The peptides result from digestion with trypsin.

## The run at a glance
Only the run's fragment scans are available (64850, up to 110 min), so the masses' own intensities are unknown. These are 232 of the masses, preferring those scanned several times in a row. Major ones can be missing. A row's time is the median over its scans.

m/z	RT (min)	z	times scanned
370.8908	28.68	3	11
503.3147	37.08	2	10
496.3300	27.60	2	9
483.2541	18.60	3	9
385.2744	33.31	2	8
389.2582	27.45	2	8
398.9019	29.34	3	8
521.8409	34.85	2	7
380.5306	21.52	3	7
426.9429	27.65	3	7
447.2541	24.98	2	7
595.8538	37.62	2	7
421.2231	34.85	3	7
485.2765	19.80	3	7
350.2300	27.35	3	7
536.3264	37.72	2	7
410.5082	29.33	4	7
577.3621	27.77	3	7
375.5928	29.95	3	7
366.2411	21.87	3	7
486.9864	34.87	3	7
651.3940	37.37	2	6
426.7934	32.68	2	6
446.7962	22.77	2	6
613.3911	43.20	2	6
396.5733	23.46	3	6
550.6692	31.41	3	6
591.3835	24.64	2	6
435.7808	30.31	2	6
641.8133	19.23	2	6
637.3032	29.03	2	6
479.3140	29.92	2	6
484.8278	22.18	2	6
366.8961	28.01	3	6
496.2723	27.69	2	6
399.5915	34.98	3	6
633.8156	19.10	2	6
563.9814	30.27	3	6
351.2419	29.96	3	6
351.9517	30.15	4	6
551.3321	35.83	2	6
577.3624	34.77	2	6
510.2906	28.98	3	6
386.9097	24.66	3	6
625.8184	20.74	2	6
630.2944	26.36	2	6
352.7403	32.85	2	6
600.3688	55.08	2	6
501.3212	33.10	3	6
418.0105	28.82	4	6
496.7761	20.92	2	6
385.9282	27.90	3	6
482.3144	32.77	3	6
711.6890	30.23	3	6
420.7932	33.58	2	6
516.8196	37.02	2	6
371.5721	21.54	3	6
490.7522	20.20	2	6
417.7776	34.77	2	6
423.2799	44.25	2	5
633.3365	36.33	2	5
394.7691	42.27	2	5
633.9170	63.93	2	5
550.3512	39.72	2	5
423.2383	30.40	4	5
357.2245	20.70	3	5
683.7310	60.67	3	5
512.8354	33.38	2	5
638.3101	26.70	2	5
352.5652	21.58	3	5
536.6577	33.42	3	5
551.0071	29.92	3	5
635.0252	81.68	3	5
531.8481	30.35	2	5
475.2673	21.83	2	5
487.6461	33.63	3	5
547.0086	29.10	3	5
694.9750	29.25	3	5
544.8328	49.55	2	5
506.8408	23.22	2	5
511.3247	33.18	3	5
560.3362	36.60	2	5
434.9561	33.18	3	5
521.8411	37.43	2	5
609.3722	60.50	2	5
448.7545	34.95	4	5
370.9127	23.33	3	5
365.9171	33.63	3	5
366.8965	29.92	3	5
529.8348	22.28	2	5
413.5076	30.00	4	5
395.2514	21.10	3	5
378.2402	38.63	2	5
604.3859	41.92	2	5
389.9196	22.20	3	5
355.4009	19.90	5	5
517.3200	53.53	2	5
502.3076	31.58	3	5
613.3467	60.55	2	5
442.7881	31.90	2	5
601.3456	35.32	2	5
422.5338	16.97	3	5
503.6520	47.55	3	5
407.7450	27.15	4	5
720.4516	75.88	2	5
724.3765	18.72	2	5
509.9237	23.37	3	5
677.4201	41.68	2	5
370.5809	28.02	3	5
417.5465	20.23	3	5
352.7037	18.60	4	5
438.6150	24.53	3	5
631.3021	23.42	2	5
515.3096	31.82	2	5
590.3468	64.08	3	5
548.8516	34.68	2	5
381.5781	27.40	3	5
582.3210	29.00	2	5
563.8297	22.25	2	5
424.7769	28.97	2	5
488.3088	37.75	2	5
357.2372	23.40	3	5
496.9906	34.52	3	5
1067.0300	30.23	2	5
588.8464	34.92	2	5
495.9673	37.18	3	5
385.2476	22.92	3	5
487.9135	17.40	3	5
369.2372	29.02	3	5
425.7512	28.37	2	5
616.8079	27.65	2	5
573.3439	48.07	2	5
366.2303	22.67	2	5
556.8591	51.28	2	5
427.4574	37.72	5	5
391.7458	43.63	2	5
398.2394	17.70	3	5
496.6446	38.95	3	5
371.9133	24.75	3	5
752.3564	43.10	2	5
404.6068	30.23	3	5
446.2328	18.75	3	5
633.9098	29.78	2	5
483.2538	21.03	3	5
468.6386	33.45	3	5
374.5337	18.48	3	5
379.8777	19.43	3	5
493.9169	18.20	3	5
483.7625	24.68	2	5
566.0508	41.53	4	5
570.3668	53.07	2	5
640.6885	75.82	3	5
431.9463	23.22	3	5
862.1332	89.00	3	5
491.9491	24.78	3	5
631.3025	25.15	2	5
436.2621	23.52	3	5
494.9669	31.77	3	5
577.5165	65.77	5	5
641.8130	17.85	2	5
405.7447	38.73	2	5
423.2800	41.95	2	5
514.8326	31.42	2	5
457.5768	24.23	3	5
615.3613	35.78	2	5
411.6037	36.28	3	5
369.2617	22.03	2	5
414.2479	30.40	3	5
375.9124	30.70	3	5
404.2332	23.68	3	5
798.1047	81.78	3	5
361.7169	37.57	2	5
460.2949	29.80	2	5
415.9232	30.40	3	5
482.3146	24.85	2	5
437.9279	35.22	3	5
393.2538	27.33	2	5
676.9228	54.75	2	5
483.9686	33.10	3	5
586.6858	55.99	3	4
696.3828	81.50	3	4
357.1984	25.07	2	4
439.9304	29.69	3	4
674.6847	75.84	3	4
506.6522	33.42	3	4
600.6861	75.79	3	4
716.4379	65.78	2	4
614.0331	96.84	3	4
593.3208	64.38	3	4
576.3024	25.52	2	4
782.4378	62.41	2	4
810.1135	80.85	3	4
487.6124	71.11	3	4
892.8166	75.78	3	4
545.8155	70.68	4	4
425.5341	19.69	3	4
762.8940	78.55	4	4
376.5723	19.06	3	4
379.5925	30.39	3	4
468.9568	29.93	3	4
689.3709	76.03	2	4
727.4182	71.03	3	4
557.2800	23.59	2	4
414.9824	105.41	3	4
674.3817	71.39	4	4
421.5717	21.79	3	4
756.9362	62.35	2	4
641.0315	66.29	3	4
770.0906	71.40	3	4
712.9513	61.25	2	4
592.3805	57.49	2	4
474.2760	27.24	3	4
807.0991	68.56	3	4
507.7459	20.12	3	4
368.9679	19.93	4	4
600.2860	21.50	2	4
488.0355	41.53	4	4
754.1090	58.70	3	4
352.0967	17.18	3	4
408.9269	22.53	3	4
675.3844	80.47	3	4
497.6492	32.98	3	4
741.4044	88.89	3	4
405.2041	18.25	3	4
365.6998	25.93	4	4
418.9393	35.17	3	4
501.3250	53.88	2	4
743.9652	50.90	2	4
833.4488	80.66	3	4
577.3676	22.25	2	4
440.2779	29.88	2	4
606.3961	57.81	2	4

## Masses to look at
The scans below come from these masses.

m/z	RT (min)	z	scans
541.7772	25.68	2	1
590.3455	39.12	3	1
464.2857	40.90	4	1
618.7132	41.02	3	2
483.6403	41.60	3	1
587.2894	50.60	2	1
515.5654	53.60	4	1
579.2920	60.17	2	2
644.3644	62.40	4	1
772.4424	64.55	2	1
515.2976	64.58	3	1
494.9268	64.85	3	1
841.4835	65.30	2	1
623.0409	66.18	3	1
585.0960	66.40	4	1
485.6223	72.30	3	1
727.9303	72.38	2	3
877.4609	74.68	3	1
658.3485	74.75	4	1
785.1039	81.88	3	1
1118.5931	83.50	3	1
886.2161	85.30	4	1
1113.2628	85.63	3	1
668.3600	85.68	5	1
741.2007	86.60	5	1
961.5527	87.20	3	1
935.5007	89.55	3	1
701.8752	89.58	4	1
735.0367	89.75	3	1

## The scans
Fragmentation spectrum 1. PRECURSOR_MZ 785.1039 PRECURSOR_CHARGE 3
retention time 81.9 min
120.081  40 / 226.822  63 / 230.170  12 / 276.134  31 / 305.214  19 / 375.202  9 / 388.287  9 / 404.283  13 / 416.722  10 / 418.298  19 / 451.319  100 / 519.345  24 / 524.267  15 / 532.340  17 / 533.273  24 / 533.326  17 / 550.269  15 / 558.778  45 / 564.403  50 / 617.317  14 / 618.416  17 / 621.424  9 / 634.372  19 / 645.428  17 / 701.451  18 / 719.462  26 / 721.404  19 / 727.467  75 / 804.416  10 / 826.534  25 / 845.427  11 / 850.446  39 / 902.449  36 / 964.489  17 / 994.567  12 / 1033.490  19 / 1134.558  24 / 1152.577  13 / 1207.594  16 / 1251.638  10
Call: [+304.2071]-VETSENTSVFQVYLK[+304.2071] selected as M+1
Probability: 99%
Marked peaks: 120.081 imm(F), 276.134 int. FQ, 305.214 tag ion, 375.202 int. VFQ, 404.283 b1, 451.319 y1, 533.326 b2, 564.403 y2, 634.372 b3, 721.404 b4, 727.467 y3, 826.534 y4, 850.446 b5, 964.489 b6, 1134.558 b8-18, 1152.577 b8, 1251.638 b9

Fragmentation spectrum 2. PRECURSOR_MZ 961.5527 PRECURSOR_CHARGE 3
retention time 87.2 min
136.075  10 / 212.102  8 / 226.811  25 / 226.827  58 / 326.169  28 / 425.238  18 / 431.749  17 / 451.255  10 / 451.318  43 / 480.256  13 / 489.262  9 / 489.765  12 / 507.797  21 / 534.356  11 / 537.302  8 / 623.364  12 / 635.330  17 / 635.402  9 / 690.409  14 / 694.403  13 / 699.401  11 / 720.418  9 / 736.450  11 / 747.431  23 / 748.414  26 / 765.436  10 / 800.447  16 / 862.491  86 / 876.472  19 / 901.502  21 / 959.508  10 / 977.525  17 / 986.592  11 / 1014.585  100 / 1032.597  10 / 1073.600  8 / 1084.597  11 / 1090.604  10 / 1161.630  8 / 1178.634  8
Call: [+304.2071]-VQSAGPGIPVEVLGLEAVPAAGDK[+304.2071]
Probability: 90%
Marked peaks: 212.102 int. GPG, 326.169 int. PVE, 425.238 int. PVEV, 431.749 y6^2, 451.318 y1, 507.797 y8-18^2, 623.364 y3, 690.409 b4, 694.403 y4, 747.431 b5, 748.414 y5-17, 765.436 y5, 862.491 y6, 901.502 b7, 986.592 a8, 1014.585 b8, 1032.597 y8, 1161.630 y9
Probably co-isolated: [+304.2071]-DNTLQTISYLDDIGNLTTM[+15.9949]K[+304.2071] (3+), giving 635.330 b3, 699.401 y3, 800.447 y4, 876.472 b5, 1084.597 y7, 1090.604 b7

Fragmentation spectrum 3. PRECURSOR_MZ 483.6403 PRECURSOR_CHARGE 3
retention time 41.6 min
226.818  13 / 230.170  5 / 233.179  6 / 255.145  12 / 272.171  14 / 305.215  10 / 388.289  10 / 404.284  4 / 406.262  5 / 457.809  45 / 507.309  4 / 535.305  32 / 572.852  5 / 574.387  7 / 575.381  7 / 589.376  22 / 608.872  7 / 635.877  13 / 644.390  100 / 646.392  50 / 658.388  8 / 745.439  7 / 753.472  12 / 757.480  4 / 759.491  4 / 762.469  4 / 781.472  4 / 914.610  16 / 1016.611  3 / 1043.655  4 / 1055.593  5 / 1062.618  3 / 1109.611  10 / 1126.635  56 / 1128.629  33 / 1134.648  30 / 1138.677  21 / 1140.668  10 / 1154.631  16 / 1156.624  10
Call: [+304.2071]-TEPLK[+304.2071]PR
Probability: 95%
Marked peaks: 255.145 y2-17, 272.171 y2, 305.215 tag ion, 406.262 b1, 457.809 y5^2, 507.309 a2, 535.305 b2, 589.376 b5^2, 745.439 b4, 914.610 y5, 1043.655 y6

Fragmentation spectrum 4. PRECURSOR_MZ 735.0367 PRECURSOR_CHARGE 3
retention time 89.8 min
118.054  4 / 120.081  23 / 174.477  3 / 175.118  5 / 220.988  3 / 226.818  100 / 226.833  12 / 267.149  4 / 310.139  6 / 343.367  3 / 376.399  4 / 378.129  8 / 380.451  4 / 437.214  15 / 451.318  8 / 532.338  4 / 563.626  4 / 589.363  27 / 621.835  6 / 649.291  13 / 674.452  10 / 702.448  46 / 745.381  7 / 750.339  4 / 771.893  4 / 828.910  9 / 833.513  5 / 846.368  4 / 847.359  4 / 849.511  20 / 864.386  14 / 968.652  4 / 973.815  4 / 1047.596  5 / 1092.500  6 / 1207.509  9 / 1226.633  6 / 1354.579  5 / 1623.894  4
Call: [+304.2071]-GIGGLFFDDLNTPDFDR
Probability: 99%
Marked peaks: 120.081 imm(F), 175.118 y1, 378.129 int. FDD, 437.214 y3, 532.338 b3, 589.363 b4, 649.291 y5, 674.452 a5, 702.448 b5, 750.339 y6, 846.368 y7-18, 847.359 y7-17, 849.511 b6, 864.386 y7, 1092.500 y9, 1207.509 y10, 1226.633 b9, 1354.579 y11

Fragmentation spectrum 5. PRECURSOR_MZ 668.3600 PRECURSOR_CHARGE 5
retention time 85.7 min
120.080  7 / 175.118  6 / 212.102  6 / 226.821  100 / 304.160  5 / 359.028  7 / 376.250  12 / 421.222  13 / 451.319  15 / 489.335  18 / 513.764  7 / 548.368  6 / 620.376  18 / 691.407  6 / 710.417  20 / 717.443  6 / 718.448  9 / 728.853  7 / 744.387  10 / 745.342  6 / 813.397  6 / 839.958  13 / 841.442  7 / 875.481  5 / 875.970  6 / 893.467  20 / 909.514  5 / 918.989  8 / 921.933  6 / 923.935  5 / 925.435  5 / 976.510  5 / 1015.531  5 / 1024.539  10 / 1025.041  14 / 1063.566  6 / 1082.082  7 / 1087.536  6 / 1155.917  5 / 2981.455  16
Call: [+304.2071]-AIMASDLGLNPNSAGSDIRVPLPPLTEER
Probability: 99%
Marked peaks: 175.118 y1, 212.102 int. NP, 304.160 y2, 376.250 b1, 421.222 y7^2, 489.335 b2, 620.376 b3, 691.407 b4, 710.417 y12^2, 744.387 y6, 839.958 y15^2, 841.442 y7, 875.481 y16^2, 893.467 b6, 918.989 y17^2, 1015.531 y19-18^2, 1024.539 y19^2, 1025.041 y19^2 isotope, 1063.566 b8

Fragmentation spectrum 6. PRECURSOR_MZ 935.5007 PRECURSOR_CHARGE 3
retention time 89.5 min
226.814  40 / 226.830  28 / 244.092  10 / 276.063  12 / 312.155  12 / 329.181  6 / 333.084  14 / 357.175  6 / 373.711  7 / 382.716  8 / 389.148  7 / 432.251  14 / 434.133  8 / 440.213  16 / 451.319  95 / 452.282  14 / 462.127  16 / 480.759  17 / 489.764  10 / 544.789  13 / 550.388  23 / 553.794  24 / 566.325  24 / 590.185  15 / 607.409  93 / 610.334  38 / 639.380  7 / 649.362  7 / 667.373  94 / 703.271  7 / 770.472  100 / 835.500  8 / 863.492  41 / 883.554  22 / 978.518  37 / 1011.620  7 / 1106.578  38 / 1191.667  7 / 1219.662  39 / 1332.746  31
Call: [+304.2071]-FNTPVDQLLC[+57.0215]DGEQIYGVK[+304.2071]
Probability: 99%
Marked peaks: 244.092 int. DQ, 276.063 int. C[+57.0215]D, 312.155 int. PVD, 333.084 int. C[+57.0215]DG, 357.175 int. DQL, 389.148 int. LC[+57.0215]D, 440.213 int. PVDQ, 451.319 y1, 452.282 b1, 462.127 int. C[+57.0215]DGE, 550.388 y2, 566.325 b2, 607.409 y3, 639.380 a3, 649.362 b3-18, 667.373 b3, 770.472 y4, 835.500 a5, 863.492 b5, 883.554 y5, 978.518 b6, 1011.620 y6, 1106.578 b7, 1191.667 a8, 1219.662 b8, 1332.746 b9

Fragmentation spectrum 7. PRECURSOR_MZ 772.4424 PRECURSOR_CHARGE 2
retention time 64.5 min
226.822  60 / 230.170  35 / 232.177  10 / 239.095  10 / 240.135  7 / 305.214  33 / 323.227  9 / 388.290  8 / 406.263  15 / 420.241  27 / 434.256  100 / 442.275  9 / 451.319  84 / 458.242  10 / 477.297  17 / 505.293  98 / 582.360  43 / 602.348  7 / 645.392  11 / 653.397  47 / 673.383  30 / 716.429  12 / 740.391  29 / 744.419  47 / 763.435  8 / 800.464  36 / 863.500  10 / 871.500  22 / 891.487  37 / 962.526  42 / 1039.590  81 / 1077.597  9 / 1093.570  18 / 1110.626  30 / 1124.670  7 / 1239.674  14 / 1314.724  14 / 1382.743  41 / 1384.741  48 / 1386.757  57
Call: [+304.2071]-EAPAAFAMK[+304.2071]
Probability: 99%
Marked peaks: 240.135 int. APA, 305.214 tag ion, 406.263 a1, 434.256 b1, 451.319 y1, 458.242 int. PAAFA, 477.297 a2, 505.293 b2, 582.360 y2, 602.348 b3, 645.392 a4, 653.397 y3, 673.383 b4, 716.429 a5, 744.419 b5, 763.435 parent-18^2, 800.464 y4, 871.500 y5, 891.487 b6, 962.526 b7, 1039.590 y7, 1093.570 b8, 1110.626 y8

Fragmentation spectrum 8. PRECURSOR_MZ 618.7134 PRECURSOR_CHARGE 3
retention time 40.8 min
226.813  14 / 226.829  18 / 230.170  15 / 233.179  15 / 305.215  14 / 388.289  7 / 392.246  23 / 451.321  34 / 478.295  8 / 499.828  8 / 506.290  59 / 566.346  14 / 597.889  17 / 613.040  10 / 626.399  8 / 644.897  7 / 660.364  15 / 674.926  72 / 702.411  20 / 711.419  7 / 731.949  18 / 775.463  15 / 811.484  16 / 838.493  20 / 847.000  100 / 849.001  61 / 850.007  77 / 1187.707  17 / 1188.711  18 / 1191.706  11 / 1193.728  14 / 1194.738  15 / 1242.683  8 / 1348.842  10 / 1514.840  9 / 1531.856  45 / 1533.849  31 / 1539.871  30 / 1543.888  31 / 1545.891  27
Call: [+304.2071]-SNPGPVK[+304.2071]DK[+304.2071]
Probability: 99%
Marked peaks: 305.215 tag ion, 392.246 b1, 451.321 y1, 478.295 a2, 499.828 y3^2, 506.290 b2, 566.346 y2, 597.889 y5^2, 613.040 parent-17^3, 626.399 y6^2, 644.897 b7^2, 660.364 b4, 674.926 y7^2, 702.411 b8^2, 731.949 y8^2, 1348.842 y7

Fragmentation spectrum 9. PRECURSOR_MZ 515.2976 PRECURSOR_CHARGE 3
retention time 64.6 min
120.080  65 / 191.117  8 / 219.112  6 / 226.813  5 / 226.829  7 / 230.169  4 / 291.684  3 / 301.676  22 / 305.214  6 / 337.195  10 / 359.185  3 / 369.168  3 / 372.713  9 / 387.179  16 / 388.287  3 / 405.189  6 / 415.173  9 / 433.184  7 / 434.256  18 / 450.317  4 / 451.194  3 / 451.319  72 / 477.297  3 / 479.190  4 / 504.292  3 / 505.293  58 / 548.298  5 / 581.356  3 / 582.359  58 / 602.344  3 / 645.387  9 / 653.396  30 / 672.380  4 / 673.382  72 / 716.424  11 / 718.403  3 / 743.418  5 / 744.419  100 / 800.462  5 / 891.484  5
The same neutral mass as scan 7, in a different charge state and at about the same time. The peaks in common include that scan's b3, b4, b5, b6, y1, y2, y3 and y4.
Call: [+304.2071]-EAPAAFAMK[+304.2071]
Probability: 99%
Marked peaks: 120.080 imm(F), 191.117 int. AF-28, 219.112 int. AF, 291.684 y2^2, 305.214 tag ion, 434.256 b1, 451.319 y1, 477.297 a2, 505.293 b2, 582.359 y2, 602.344 b3, 645.387 a4, 653.396 y3, 673.382 b4, 716.424 a5, 744.419 b5, 800.462 y4, 891.484 b6

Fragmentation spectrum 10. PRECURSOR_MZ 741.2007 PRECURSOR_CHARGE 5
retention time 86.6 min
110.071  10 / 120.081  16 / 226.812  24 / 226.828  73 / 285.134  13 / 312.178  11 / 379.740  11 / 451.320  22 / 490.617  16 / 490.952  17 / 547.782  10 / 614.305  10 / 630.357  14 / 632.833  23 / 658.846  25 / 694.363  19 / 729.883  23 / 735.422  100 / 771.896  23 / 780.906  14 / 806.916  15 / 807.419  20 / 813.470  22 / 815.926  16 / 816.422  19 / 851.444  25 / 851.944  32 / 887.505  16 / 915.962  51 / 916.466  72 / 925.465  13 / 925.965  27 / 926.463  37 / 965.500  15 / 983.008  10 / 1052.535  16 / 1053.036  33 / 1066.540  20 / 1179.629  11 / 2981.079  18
Call: [+304.2071]-AFAEDLDIHAATAAEVFGVPLK[+304.2071]DVTAEHR
Probability: 90%
Marked peaks: 110.071 imm(H), 120.081 imm(F), 312.178 y2, 490.617 y10^3, 490.952 y10^3 isotope, 630.357 y8^2, 658.846 b9^2, 694.363 b10^2, 729.883 b11^2, 735.422 y10^2, 806.916 b13-18^2, 807.419 b13-18^2 isotope, 813.470 y12^2, 815.926 b13^2, 816.422 b13^2 isotope, 851.444 b14^2, 851.944 b14^2 isotope, 915.962 b15^2, 916.466 b15^2 isotope, 965.500 b16^2, 1066.540 b7, 1179.629 b8

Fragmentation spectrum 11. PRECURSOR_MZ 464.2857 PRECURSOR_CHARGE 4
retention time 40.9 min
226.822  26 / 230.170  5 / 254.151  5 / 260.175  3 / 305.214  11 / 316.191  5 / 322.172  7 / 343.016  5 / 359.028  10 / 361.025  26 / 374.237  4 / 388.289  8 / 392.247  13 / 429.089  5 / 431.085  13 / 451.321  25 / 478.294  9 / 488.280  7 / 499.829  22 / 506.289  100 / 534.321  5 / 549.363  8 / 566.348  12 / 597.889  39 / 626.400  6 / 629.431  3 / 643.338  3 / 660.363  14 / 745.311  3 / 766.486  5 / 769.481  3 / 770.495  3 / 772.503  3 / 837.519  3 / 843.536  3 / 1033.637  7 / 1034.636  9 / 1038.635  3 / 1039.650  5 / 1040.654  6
Same neutral mass as scan 8, at another charge and at about the same time. The peaks in common include scan 8's b1, b2, b4, y1, y2, y3^2, y5^2 and y6^2.
Call: [+304.2071]-SNPGPVK[+304.2071]DK[+304.2071]
Probability: 99%
Marked peaks: 254.151 int. GPV, 305.214 tag ion, 392.247 b1, 451.321 y1, 478.294 a2, 488.280 b2-18, 499.829 y3^2, 506.289 b2, 549.363 y4^2, 566.348 y2, 597.889 y5^2, 626.400 y6^2, 629.431 int. PVK[+304.2071], 643.338 b4-17, 660.363 b4

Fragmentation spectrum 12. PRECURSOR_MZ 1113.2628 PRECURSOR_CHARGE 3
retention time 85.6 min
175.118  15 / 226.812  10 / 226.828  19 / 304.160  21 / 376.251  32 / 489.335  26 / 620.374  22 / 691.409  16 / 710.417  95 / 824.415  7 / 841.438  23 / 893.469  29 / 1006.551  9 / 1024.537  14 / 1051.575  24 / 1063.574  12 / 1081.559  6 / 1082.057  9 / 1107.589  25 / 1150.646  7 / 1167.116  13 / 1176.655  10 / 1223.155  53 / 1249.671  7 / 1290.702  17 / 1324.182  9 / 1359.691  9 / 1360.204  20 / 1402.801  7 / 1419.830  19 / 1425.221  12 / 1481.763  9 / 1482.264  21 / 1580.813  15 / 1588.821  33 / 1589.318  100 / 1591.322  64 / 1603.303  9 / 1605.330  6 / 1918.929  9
The same neutral mass as scan 5, in a different charge state and at about the same time. Recurring here: that scan's b4, b6, b8, y1, y2, y7, y12^2 and y19^2.
Call: [+304.2071]-AIMASDLGLNPNSAGSDIRVPLPPLTEER
Probability: 99%
Marked peaks: 175.118 y1, 304.160 y2, 376.251 b1, 489.335 b2, 620.374 b3, 691.409 b4, 710.417 y12^2, 824.415 y7-17, 841.438 y7, 893.469 b6, 1006.551 b7, 1024.537 y19^2, 1051.575 y9, 1063.574 b8, 1081.559 y20^2, 1082.057 y20^2 isotope, 1107.589 parent-17^3, 1150.646 y10, 1176.655 b9, 1223.155 y23^2, 1290.702 b10, 1324.182 y25^2, 1359.691 y26^2, 1360.204 y26^2 isotope, 1402.801 y12-17, 1419.830 y12, 1425.221 y27^2, 1481.763 y28^2, 1482.264 y28^2 isotope, 1588.821 b13, 1918.929 b17

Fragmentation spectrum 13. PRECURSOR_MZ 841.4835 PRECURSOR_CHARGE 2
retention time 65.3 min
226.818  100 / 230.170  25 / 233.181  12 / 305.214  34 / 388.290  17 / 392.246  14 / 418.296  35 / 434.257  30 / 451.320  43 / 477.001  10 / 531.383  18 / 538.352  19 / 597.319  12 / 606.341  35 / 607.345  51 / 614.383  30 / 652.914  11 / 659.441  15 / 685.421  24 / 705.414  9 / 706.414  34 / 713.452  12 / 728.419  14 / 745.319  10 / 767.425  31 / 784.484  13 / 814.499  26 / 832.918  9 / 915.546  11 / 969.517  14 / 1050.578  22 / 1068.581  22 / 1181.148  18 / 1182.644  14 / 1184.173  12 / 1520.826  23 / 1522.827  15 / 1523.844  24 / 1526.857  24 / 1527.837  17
Call: [+304.2071]-EYGLTTVYK[+304.2071]
Probability: 99%
Marked peaks: 305.214 tag ion, 434.257 b1, 451.320 y1, 597.319 b2, 614.383 y2, 713.452 y3, 767.425 b4, 814.499 y4, 915.546 y5, 969.517 b6, 1050.578 b7-18, 1068.581 b7

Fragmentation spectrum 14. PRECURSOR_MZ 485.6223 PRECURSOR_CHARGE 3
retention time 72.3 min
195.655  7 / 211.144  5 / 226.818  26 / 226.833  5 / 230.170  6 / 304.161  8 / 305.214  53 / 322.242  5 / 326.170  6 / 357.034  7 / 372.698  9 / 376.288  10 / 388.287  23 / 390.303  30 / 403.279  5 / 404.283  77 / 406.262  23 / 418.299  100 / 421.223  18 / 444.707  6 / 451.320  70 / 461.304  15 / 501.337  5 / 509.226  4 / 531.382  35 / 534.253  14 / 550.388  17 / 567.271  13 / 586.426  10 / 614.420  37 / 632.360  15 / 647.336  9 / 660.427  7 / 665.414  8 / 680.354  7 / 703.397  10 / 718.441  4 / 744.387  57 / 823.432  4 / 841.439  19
Compared with scan 5, this peptide measures about 1882.92 Da lighter. Recurring here: scan 5's y2, y6, y7 and y7^2.
Call: [+304.2071]-VPLPPLTEER
Probability: 99%
Marked peaks: 304.161 y2, 305.214 tag ion, 372.698 y6^2, 376.288 a1, 404.283 b1, 421.223 y7^2, 501.337 b2, 534.253 y4, 586.426 a3, 614.420 b3, 647.336 y5, 744.387 y6, 823.432 y7-18, 841.439 y7
Probably co-isolated: [+304.2071]-TPEAALNFMR (3+), giving 567.271 y4, 632.360 b3, 680.354 y5, 703.397 b4

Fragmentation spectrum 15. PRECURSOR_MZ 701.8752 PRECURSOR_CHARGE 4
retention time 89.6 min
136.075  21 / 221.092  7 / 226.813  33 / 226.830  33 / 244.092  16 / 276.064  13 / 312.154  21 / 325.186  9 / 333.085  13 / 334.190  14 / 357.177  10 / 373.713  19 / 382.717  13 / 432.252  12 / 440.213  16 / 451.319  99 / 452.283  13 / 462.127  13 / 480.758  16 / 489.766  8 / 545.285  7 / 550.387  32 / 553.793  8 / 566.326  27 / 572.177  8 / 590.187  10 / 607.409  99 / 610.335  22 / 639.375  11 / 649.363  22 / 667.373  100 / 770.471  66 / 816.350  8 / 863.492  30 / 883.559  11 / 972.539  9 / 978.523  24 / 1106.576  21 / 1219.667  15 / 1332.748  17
Same neutral mass as scan 6, in a different charge state and at about the same time. The peaks in common include that scan's b7, b8, b9, y1, y2, y3, y4 and y5.
Call: [+304.2071]-FNTPVDQLLC[+57.0215]DGEQIYGVK[+304.2071]
Probability: 99%
Marked peaks: 136.075 imm(Y), 221.092 int. YG, 244.092 int. DQ, 276.064 int. C[+57.0215]D, 312.154 int. PVD, 333.085 int. C[+57.0215]DG, 357.177 int. DQL, 440.213 int. PVDQ, 451.319 y1, 452.283 b1, 462.127 int. C[+57.0215]DGE, 550.387 y2, 566.326 b2, 607.409 y3, 639.375 a3, 649.363 b3-18, 667.373 b3, 770.471 y4, 863.492 b5, 883.559 y5, 978.523 b6, 1106.576 b7, 1219.667 b8, 1332.748 b9

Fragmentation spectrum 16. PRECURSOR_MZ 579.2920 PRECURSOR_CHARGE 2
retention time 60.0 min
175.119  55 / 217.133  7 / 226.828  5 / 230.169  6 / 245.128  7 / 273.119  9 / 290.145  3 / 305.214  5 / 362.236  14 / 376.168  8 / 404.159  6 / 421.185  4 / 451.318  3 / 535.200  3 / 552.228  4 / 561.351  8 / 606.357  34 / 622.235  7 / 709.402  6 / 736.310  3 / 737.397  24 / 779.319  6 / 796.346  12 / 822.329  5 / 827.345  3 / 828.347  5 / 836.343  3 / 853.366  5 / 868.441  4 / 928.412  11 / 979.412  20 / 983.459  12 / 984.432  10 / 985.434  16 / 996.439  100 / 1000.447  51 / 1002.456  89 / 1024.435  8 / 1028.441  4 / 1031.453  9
Call: [+304.2071]-GPFMMDR
Probability: 99%
Marked peaks: 175.119 y1, 273.119 y2-17, 290.145 y2, 305.214 tag ion, 362.236 b1, 376.168 int. PFM, 404.159 y3-17, 421.185 y3, 535.200 y4-17, 552.228 y4, 606.357 b3, 622.235 int. PFMMD, 709.402 a4, 737.397 b4, 779.319 y6-17, 796.346 y6, 868.441 b5, 983.459 b6

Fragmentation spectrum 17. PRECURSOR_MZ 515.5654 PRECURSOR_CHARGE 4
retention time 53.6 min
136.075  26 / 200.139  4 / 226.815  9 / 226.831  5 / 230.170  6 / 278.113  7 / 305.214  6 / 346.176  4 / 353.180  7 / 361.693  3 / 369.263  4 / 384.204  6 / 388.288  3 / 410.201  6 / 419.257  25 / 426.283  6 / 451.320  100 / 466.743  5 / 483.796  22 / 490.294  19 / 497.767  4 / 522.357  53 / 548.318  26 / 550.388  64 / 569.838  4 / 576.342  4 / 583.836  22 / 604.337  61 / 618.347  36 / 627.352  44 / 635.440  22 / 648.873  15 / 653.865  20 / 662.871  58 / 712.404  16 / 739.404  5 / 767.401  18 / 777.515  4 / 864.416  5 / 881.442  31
Call: none found

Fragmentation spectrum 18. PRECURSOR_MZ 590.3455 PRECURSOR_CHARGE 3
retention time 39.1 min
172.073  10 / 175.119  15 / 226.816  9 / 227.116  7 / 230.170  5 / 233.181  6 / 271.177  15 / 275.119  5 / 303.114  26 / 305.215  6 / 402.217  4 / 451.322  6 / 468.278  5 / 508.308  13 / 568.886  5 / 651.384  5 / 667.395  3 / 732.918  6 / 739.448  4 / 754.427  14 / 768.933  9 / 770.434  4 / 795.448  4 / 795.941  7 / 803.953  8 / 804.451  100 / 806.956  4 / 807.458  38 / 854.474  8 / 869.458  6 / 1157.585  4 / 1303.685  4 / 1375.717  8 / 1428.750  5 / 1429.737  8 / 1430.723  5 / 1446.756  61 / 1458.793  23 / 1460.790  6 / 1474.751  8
Call: [+304.2071]-YK[+304.2071]DSSEK[+304.2071]
Probability: 90%
Marked peaks: 305.215 tag ion, 451.322 y1, 468.278 b1, 508.308 b3^2, 651.384 y6^2, 667.395 y3, 754.427 y4, 869.458 y5

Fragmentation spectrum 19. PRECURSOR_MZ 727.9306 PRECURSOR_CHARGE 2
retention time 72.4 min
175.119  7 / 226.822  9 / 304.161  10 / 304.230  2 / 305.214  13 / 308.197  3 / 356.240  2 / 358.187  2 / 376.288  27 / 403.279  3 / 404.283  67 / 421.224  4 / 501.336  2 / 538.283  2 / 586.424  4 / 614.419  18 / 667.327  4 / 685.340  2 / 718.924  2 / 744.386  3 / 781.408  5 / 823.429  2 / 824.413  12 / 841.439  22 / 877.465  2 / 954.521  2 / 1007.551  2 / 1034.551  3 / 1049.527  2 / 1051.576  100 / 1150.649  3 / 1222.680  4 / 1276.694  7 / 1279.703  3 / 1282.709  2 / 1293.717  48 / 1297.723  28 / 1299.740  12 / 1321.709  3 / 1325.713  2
Same neutral mass as scan 14, at another charge and at about the same time. Recurring here: that scan's b1, b2, b3, y2, y6, y7 and y7^2.
Call: [+304.2071]-VPLPPLTEER
Probability: 99%
Marked peaks: 175.119 y1, 304.161 y2, 305.214 tag ion, 308.197 int. PLP, 376.288 a1, 404.283 b1, 421.224 y7^2, 501.336 b2, 538.283 int. PPLTE, 586.424 a3, 614.419 b3, 667.327 int. PPLTEE, 718.924 parent-18^2, 744.386 y6, 823.429 y7-18, 824.413 y7-17, 841.439 y7, 954.521 y8, 1034.551 y9-17, 1051.576 y9

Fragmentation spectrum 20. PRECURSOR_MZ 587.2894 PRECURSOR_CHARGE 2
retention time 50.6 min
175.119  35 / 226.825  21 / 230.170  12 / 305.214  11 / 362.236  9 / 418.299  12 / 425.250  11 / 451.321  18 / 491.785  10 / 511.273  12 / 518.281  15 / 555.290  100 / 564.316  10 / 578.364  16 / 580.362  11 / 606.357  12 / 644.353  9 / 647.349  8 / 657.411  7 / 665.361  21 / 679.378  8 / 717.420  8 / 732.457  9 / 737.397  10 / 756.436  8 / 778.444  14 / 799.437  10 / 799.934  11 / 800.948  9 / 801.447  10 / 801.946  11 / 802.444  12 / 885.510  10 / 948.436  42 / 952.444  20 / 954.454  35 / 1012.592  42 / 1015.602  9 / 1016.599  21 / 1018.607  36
Relative to scan 16, this peptide measures about 15.99 Da heavier. Shared peaks include scan 16's b1, b3, b4 and y1.
Call: [+304.2071]-GPFMM[+15.9949]DR
Probability: 85%
Marked peaks: 175.119 y1, 305.214 tag ion, 362.236 b1, 555.290 parent-64^2, 578.364 a3, 606.357 b3, 737.397 b4

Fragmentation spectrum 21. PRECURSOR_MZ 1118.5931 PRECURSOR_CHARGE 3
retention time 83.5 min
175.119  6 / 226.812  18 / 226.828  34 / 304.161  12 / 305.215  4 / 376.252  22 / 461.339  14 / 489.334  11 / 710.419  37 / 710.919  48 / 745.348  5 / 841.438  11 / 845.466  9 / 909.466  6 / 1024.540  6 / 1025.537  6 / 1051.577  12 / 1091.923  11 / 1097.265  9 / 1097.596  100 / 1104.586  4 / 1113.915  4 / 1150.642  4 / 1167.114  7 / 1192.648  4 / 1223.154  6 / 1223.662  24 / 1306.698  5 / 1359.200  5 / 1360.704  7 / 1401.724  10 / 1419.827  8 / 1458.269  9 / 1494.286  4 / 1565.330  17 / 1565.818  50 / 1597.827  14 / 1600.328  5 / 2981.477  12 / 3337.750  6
Against scan 12, this peptide measures about 15.99 Da heavier. The peaks in common include that scan's y2, y7, y9, y10, y12, y12^2, y19^2 and y23^2. Moved by the same mass: scan 12's b6 to 909.466, b9 to 1192.648, b10 to 1306.698.
Call: [+304.2071]-AIM[+15.9949]ASDLGLNPNSAGSDIRVPLPPLTEER
Probability: 90%
Marked peaks: 175.119 y1, 304.161 y2, 305.215 tag ion, 376.252 b1, 461.339 a2, 489.334 b2, 710.419 y12^2, 710.919 y12^2 isotope, 841.438 y7, 845.466 b6-64, 909.466 b6, 1024.540 y19^2, 1051.577 y9, 1097.265 parent-64^3, 1150.642 y10, 1192.648 b9, 1223.154 y23^2, 1306.698 b10, 1419.827 y12

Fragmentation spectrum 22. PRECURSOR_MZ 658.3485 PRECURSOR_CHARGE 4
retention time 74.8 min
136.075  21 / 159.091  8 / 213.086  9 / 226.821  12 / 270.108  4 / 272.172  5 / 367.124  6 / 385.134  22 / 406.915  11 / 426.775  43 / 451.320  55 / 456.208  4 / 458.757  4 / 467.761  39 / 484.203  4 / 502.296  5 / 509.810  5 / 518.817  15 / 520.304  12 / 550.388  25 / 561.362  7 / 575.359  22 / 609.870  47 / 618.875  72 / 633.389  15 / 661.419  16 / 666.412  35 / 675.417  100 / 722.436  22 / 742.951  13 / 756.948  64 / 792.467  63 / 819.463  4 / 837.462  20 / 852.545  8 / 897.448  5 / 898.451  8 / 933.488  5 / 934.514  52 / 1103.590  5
Call: [+304.2071]-NTLWQVGTDHAGIATQMVVER
Probability: 90%
Marked peaks: 159.091 imm(W), 502.296 y4, 520.304 b2, 633.389 b3, 819.463 b4, 897.448 y17-18^2, 933.488 y8, 1103.590 y10

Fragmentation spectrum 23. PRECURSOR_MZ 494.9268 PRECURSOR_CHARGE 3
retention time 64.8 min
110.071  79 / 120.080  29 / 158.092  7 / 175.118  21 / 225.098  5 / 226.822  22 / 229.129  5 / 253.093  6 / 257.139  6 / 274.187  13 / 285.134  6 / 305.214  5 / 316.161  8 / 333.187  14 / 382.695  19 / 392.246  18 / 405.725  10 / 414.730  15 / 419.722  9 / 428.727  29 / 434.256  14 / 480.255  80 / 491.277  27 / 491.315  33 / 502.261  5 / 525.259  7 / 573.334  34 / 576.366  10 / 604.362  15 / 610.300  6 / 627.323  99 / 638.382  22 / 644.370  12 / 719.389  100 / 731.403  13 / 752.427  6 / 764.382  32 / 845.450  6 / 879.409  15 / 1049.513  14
Call: [+304.2071]-EGLDHFFSAR
Probability: 99%
Marked peaks: 110.071 imm(H), 120.080 imm(F), 158.092 y1-17, 175.118 y1, 225.098 int. DH-28, 229.129 y2-17, 253.093 int. DH, 257.139 int. HF-28, 285.134 int. HF, 305.214 tag ion, 316.161 y3-17, 333.187 y3, 382.695 y6^2, 419.722 b5-18^2, 428.727 b5^2, 434.256 b1, 480.255 y4, 491.277 b2, 502.261 b6^2, 525.259 y9^2, 576.366 a3, 604.362 b3, 610.300 y5-17, 627.323 y5, 719.389 b4, 764.382 y6, 879.409 y7, 1049.513 y9
Probably co-isolated: [+304.2071]-SVFNSAGLEVR (3+), giving 274.187 y2, 491.315 b2, 573.334 y5, 638.382 b3, 644.370 y6, 731.403 y7, 752.427 b4, 845.450 y8

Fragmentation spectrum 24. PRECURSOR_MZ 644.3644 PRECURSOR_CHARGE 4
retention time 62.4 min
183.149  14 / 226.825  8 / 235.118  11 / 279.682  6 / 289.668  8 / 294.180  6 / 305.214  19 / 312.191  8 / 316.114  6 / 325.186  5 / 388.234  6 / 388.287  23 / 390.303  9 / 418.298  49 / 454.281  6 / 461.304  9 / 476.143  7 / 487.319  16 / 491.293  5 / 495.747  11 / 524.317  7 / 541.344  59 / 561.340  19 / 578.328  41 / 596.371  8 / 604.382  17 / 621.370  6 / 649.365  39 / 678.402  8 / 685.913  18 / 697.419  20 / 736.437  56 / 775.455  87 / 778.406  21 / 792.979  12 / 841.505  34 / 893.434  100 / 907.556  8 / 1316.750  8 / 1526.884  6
Call: [+304.2071]-IC[+57.0215]AEDPITYK[+304.2071]PHPGVIR
Probability: 99%
Marked peaks: 235.118 int. PH, 294.180 int. PIT-18, 305.214 tag ion, 312.191 int. PIT, 316.114 int. AED, 388.234 y7^2, 390.303 a1, 418.298 b1, 476.143 int. C[+57.0215]AED, 491.293 y10^3, 524.317 y5-17, 541.344 y5, 561.340 y12^3, 578.328 b2, 596.371 int. YK[+304.2071], 604.382 y8^2, 621.370 a3, 649.365 b3, 678.402 y6, 685.913 y9^2, 697.419 int. TYK[+304.2071], 736.437 y10^2, 775.455 y7, 778.406 b4, 792.979 y11^2, 841.505 y12^2, 893.434 b5, 907.556 int. PITYK[+304.2071]

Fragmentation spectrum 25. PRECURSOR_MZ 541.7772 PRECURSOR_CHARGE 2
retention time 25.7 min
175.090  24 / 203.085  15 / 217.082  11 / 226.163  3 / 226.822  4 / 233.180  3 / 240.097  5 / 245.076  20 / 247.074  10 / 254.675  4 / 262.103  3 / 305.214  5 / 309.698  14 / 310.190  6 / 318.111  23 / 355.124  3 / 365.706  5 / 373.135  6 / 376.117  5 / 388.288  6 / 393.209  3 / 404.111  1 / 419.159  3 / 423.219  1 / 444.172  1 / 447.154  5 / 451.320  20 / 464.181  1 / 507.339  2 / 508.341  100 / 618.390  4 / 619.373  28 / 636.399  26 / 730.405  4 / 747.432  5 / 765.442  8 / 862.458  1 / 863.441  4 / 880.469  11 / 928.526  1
Call: AMDEQGK[+304.2071]
Probability: 99%
Marked peaks: 175.090 a2, 203.085 b2, 217.082 int. DE-28, 245.076 int. DE, 247.074 int. MD, 305.214 tag ion, 318.111 b3, 355.124 int. DEQ-18, 373.135 int. DEQ, 376.117 int. MDE, 419.159 a4, 447.154 b4, 451.320 y1, 508.341 y2, 618.390 y3-18, 619.373 y3-17, 636.399 y3, 747.432 y4-18, 765.442 y4, 862.458 y5-18, 863.441 y5-17, 880.469 y5

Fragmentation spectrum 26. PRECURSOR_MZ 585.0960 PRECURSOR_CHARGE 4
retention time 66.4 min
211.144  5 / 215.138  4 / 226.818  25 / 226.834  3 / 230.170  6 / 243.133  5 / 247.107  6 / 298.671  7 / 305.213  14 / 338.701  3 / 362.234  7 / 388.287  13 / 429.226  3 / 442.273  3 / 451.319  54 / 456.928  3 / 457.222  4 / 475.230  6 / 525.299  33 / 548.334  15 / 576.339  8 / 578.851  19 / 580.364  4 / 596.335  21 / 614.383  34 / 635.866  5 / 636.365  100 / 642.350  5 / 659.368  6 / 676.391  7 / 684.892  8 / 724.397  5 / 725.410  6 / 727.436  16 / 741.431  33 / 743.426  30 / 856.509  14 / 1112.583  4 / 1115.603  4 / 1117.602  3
Call: [+304.2071]-GYAQK[+304.2071]DPLIEYK[+304.2071]
Probability: 99%
Marked peaks: 211.144 int. PL, 215.138 int. IE-28, 243.133 int. IE, 305.213 tag ion, 362.234 b1, 451.319 y1, 525.299 b2, 548.334 int. K[+304.2071]D, 578.851 b5^2, 596.335 b3, 614.383 y2, 636.365 b6^2, 676.391 int. QK[+304.2071]D, 684.892 b7^2, 724.397 b4, 725.410 y3-18, 741.431 b8^2, 743.426 y3, 856.509 y4

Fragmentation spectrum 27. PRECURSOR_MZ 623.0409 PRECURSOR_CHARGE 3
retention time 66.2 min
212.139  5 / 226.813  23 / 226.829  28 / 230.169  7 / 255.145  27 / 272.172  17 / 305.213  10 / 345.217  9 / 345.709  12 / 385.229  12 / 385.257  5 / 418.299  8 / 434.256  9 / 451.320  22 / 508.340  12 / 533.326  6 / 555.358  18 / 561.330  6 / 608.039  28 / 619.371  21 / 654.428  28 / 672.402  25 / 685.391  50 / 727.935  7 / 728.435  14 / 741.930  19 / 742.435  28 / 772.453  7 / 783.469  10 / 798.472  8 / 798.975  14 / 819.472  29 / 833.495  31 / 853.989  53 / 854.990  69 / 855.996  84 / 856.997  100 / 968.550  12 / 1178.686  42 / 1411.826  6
Call: [+304.2071]-T[+27.9949]VRPIANEVGILPR
Probability: 80%
Next best: [+304.2071]-T[+27.9949]VRPIANEVGLLPR, probability 10%
Marked peaks, taking the likeliest candidate: 255.145 y2-17, 272.172 y2, 305.213 tag ion, 345.217 b3^2, 385.229 b4-17^2, 385.257 y3, 434.256 b1, 533.326 b2, 555.358 y5, 654.428 y6, 672.402 b3-17, 685.391 b10^2, 741.930 b11^2, 742.435 b11^2 isotope, 783.469 y7, 798.472 b12^2, 798.975 b12^2 isotope, 968.550 y9, 1178.686 y11

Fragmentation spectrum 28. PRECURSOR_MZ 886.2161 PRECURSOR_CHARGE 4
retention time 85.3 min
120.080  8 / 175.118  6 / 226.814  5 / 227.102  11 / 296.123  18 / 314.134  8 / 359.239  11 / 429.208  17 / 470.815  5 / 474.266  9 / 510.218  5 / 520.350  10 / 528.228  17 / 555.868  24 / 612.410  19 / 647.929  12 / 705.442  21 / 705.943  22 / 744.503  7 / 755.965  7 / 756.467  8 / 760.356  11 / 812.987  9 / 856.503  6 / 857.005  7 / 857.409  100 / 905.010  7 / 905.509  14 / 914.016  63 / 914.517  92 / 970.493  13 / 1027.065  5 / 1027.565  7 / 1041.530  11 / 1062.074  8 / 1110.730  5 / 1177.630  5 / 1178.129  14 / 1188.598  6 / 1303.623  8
Call: [+304.2071]-RLGIPVVAIADTNSDPESVDFAIPGNDDAIR
Probability: 99%
Marked peaks: 120.080 imm(F), 175.118 y1, 227.102 int. PE, 296.123 int. PES-18, 314.134 int. PES, 359.239 y3, 429.208 y8^2, 470.815 b6^2, 474.266 y4, 520.350 b7^2, 528.228 int. PESVD, 555.868 b8^2, 612.410 b9^2, 647.929 b10^2, 705.442 b11^2, 705.943 b11^2 isotope, 744.503 b4, 755.965 b12^2, 756.467 b12^2 isotope, 760.356 y7, 812.987 b13^2, 856.503 b14^2, 857.005 b14^2 isotope, 857.409 y8, 905.010 b15-18^2, 905.509 b15-17^2, 914.016 b15^2, 914.517 b15^2 isotope, 970.493 y9, 1027.065 b17^2, 1027.565 b17^2 isotope, 1041.530 y10, 1062.074 b18-17^2, 1110.730 b8, 1177.630 b20^2, 1178.129 b20^2 isotope, 1188.598 y11, 1303.623 y12

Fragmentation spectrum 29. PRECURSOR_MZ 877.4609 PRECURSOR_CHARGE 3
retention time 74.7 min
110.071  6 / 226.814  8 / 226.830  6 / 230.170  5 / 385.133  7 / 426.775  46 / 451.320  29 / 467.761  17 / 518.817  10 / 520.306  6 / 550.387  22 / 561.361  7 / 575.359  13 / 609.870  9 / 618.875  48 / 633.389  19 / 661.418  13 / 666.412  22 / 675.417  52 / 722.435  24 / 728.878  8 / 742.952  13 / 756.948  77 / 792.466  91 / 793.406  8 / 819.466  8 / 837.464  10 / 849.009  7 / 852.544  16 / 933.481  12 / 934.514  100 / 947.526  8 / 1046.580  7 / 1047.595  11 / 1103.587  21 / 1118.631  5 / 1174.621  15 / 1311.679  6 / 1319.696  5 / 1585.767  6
The same neutral mass as scan 22, in a different charge state and at about the same time. Recurring here: scan 22's b2, b3, b4, y8 and y10.
Call: [+304.2071]-NTLWQVGTDHAGIATQMVVER
Probability: 90%
Marked peaks: 110.071 imm(H), 520.306 b2, 633.389 b3, 728.878 b10^2, 819.466 b4, 933.481 y8, 947.526 b5, 1103.587 y10, 1174.621 y11, 1311.679 y12, 1319.696 b9
Probably co-isolated: [+304.2071]-K[+304.2071]DPSLSLYAIPDGDVK[+304.2071] (3+), giving 451.320 y1, 550.387 y2, 722.435 y4, 837.464 y5, 852.544 b2, 934.514 y6, 1047.595 y7, 1118.631 y8

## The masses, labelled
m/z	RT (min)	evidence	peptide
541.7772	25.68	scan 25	AMDEQGK[+304.2071]
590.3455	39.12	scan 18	[+304.2071]-YK[+304.2071]DSSEK[+304.2071]
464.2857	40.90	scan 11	[+304.2071]-SNPGPVK[+304.2071]DK[+304.2071]
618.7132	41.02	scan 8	[+304.2071]-SNPGPVK[+304.2071]DK[+304.2071]
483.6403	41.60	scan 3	[+304.2071]-TEPLK[+304.2071]PR
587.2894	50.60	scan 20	[+304.2071]-GPFMM[+15.9949]DR
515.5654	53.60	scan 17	no label
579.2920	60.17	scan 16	[+304.2071]-GPFMMDR
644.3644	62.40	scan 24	[+304.2071]-IC[+57.0215]AEDPITYK[+304.2071]PHPGVIR
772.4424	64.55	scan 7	[+304.2071]-EAPAAFAMK[+304.2071]
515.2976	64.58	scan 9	[+304.2071]-EAPAAFAMK[+304.2071]
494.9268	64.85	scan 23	[+304.2071]-EGLDHFFSAR
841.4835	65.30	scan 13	[+304.2071]-EYGLTTVYK[+304.2071]
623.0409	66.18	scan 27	[+304.2071]-T[+27.9949]VRPIANEVGILPR (I or L uncertain)
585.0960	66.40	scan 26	[+304.2071]-GYAQK[+304.2071]DPLIEYK[+304.2071]
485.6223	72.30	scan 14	[+304.2071]-VPLPPLTEER
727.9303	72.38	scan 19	[+304.2071]-VPLPPLTEER
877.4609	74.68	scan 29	[+304.2071]-NTLWQVGTDHAGIATQMVVER
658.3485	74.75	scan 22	[+304.2071]-NTLWQVGTDHAGIATQMVVER
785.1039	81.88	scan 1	[+304.2071]-VETSENTSVFQVYLK[+304.2071] selected as M+1
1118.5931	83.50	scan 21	[+304.2071]-AIM[+15.9949]ASDLGLNPNSAGSDIRVPLPPLTEER
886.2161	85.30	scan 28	[+304.2071]-RLGIPVVAIADTNSDPESVDFAIPGNDDAIR
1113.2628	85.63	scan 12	[+304.2071]-AIMASDLGLNPNSAGSDIRVPLPPLTEER
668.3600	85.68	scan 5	[+304.2071]-AIMASDLGLNPNSAGSDIRVPLPPLTEER
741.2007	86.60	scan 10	[+304.2071]-AFAEDLDIHAATAAEVFGVPLK[+304.2071]DVTAEHR
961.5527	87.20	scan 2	[+304.2071]-VQSAGPGIPVEVLGLEAVPAAGDK[+304.2071]
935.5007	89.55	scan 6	[+304.2071]-FNTPVDQLLC[+57.0215]DGEQIYGVK[+304.2071]
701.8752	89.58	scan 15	[+304.2071]-FNTPVDQLLC[+57.0215]DGEQIYGVK[+304.2071]
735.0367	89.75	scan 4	[+304.2071]-GIGGLFFDDLNTPDFDR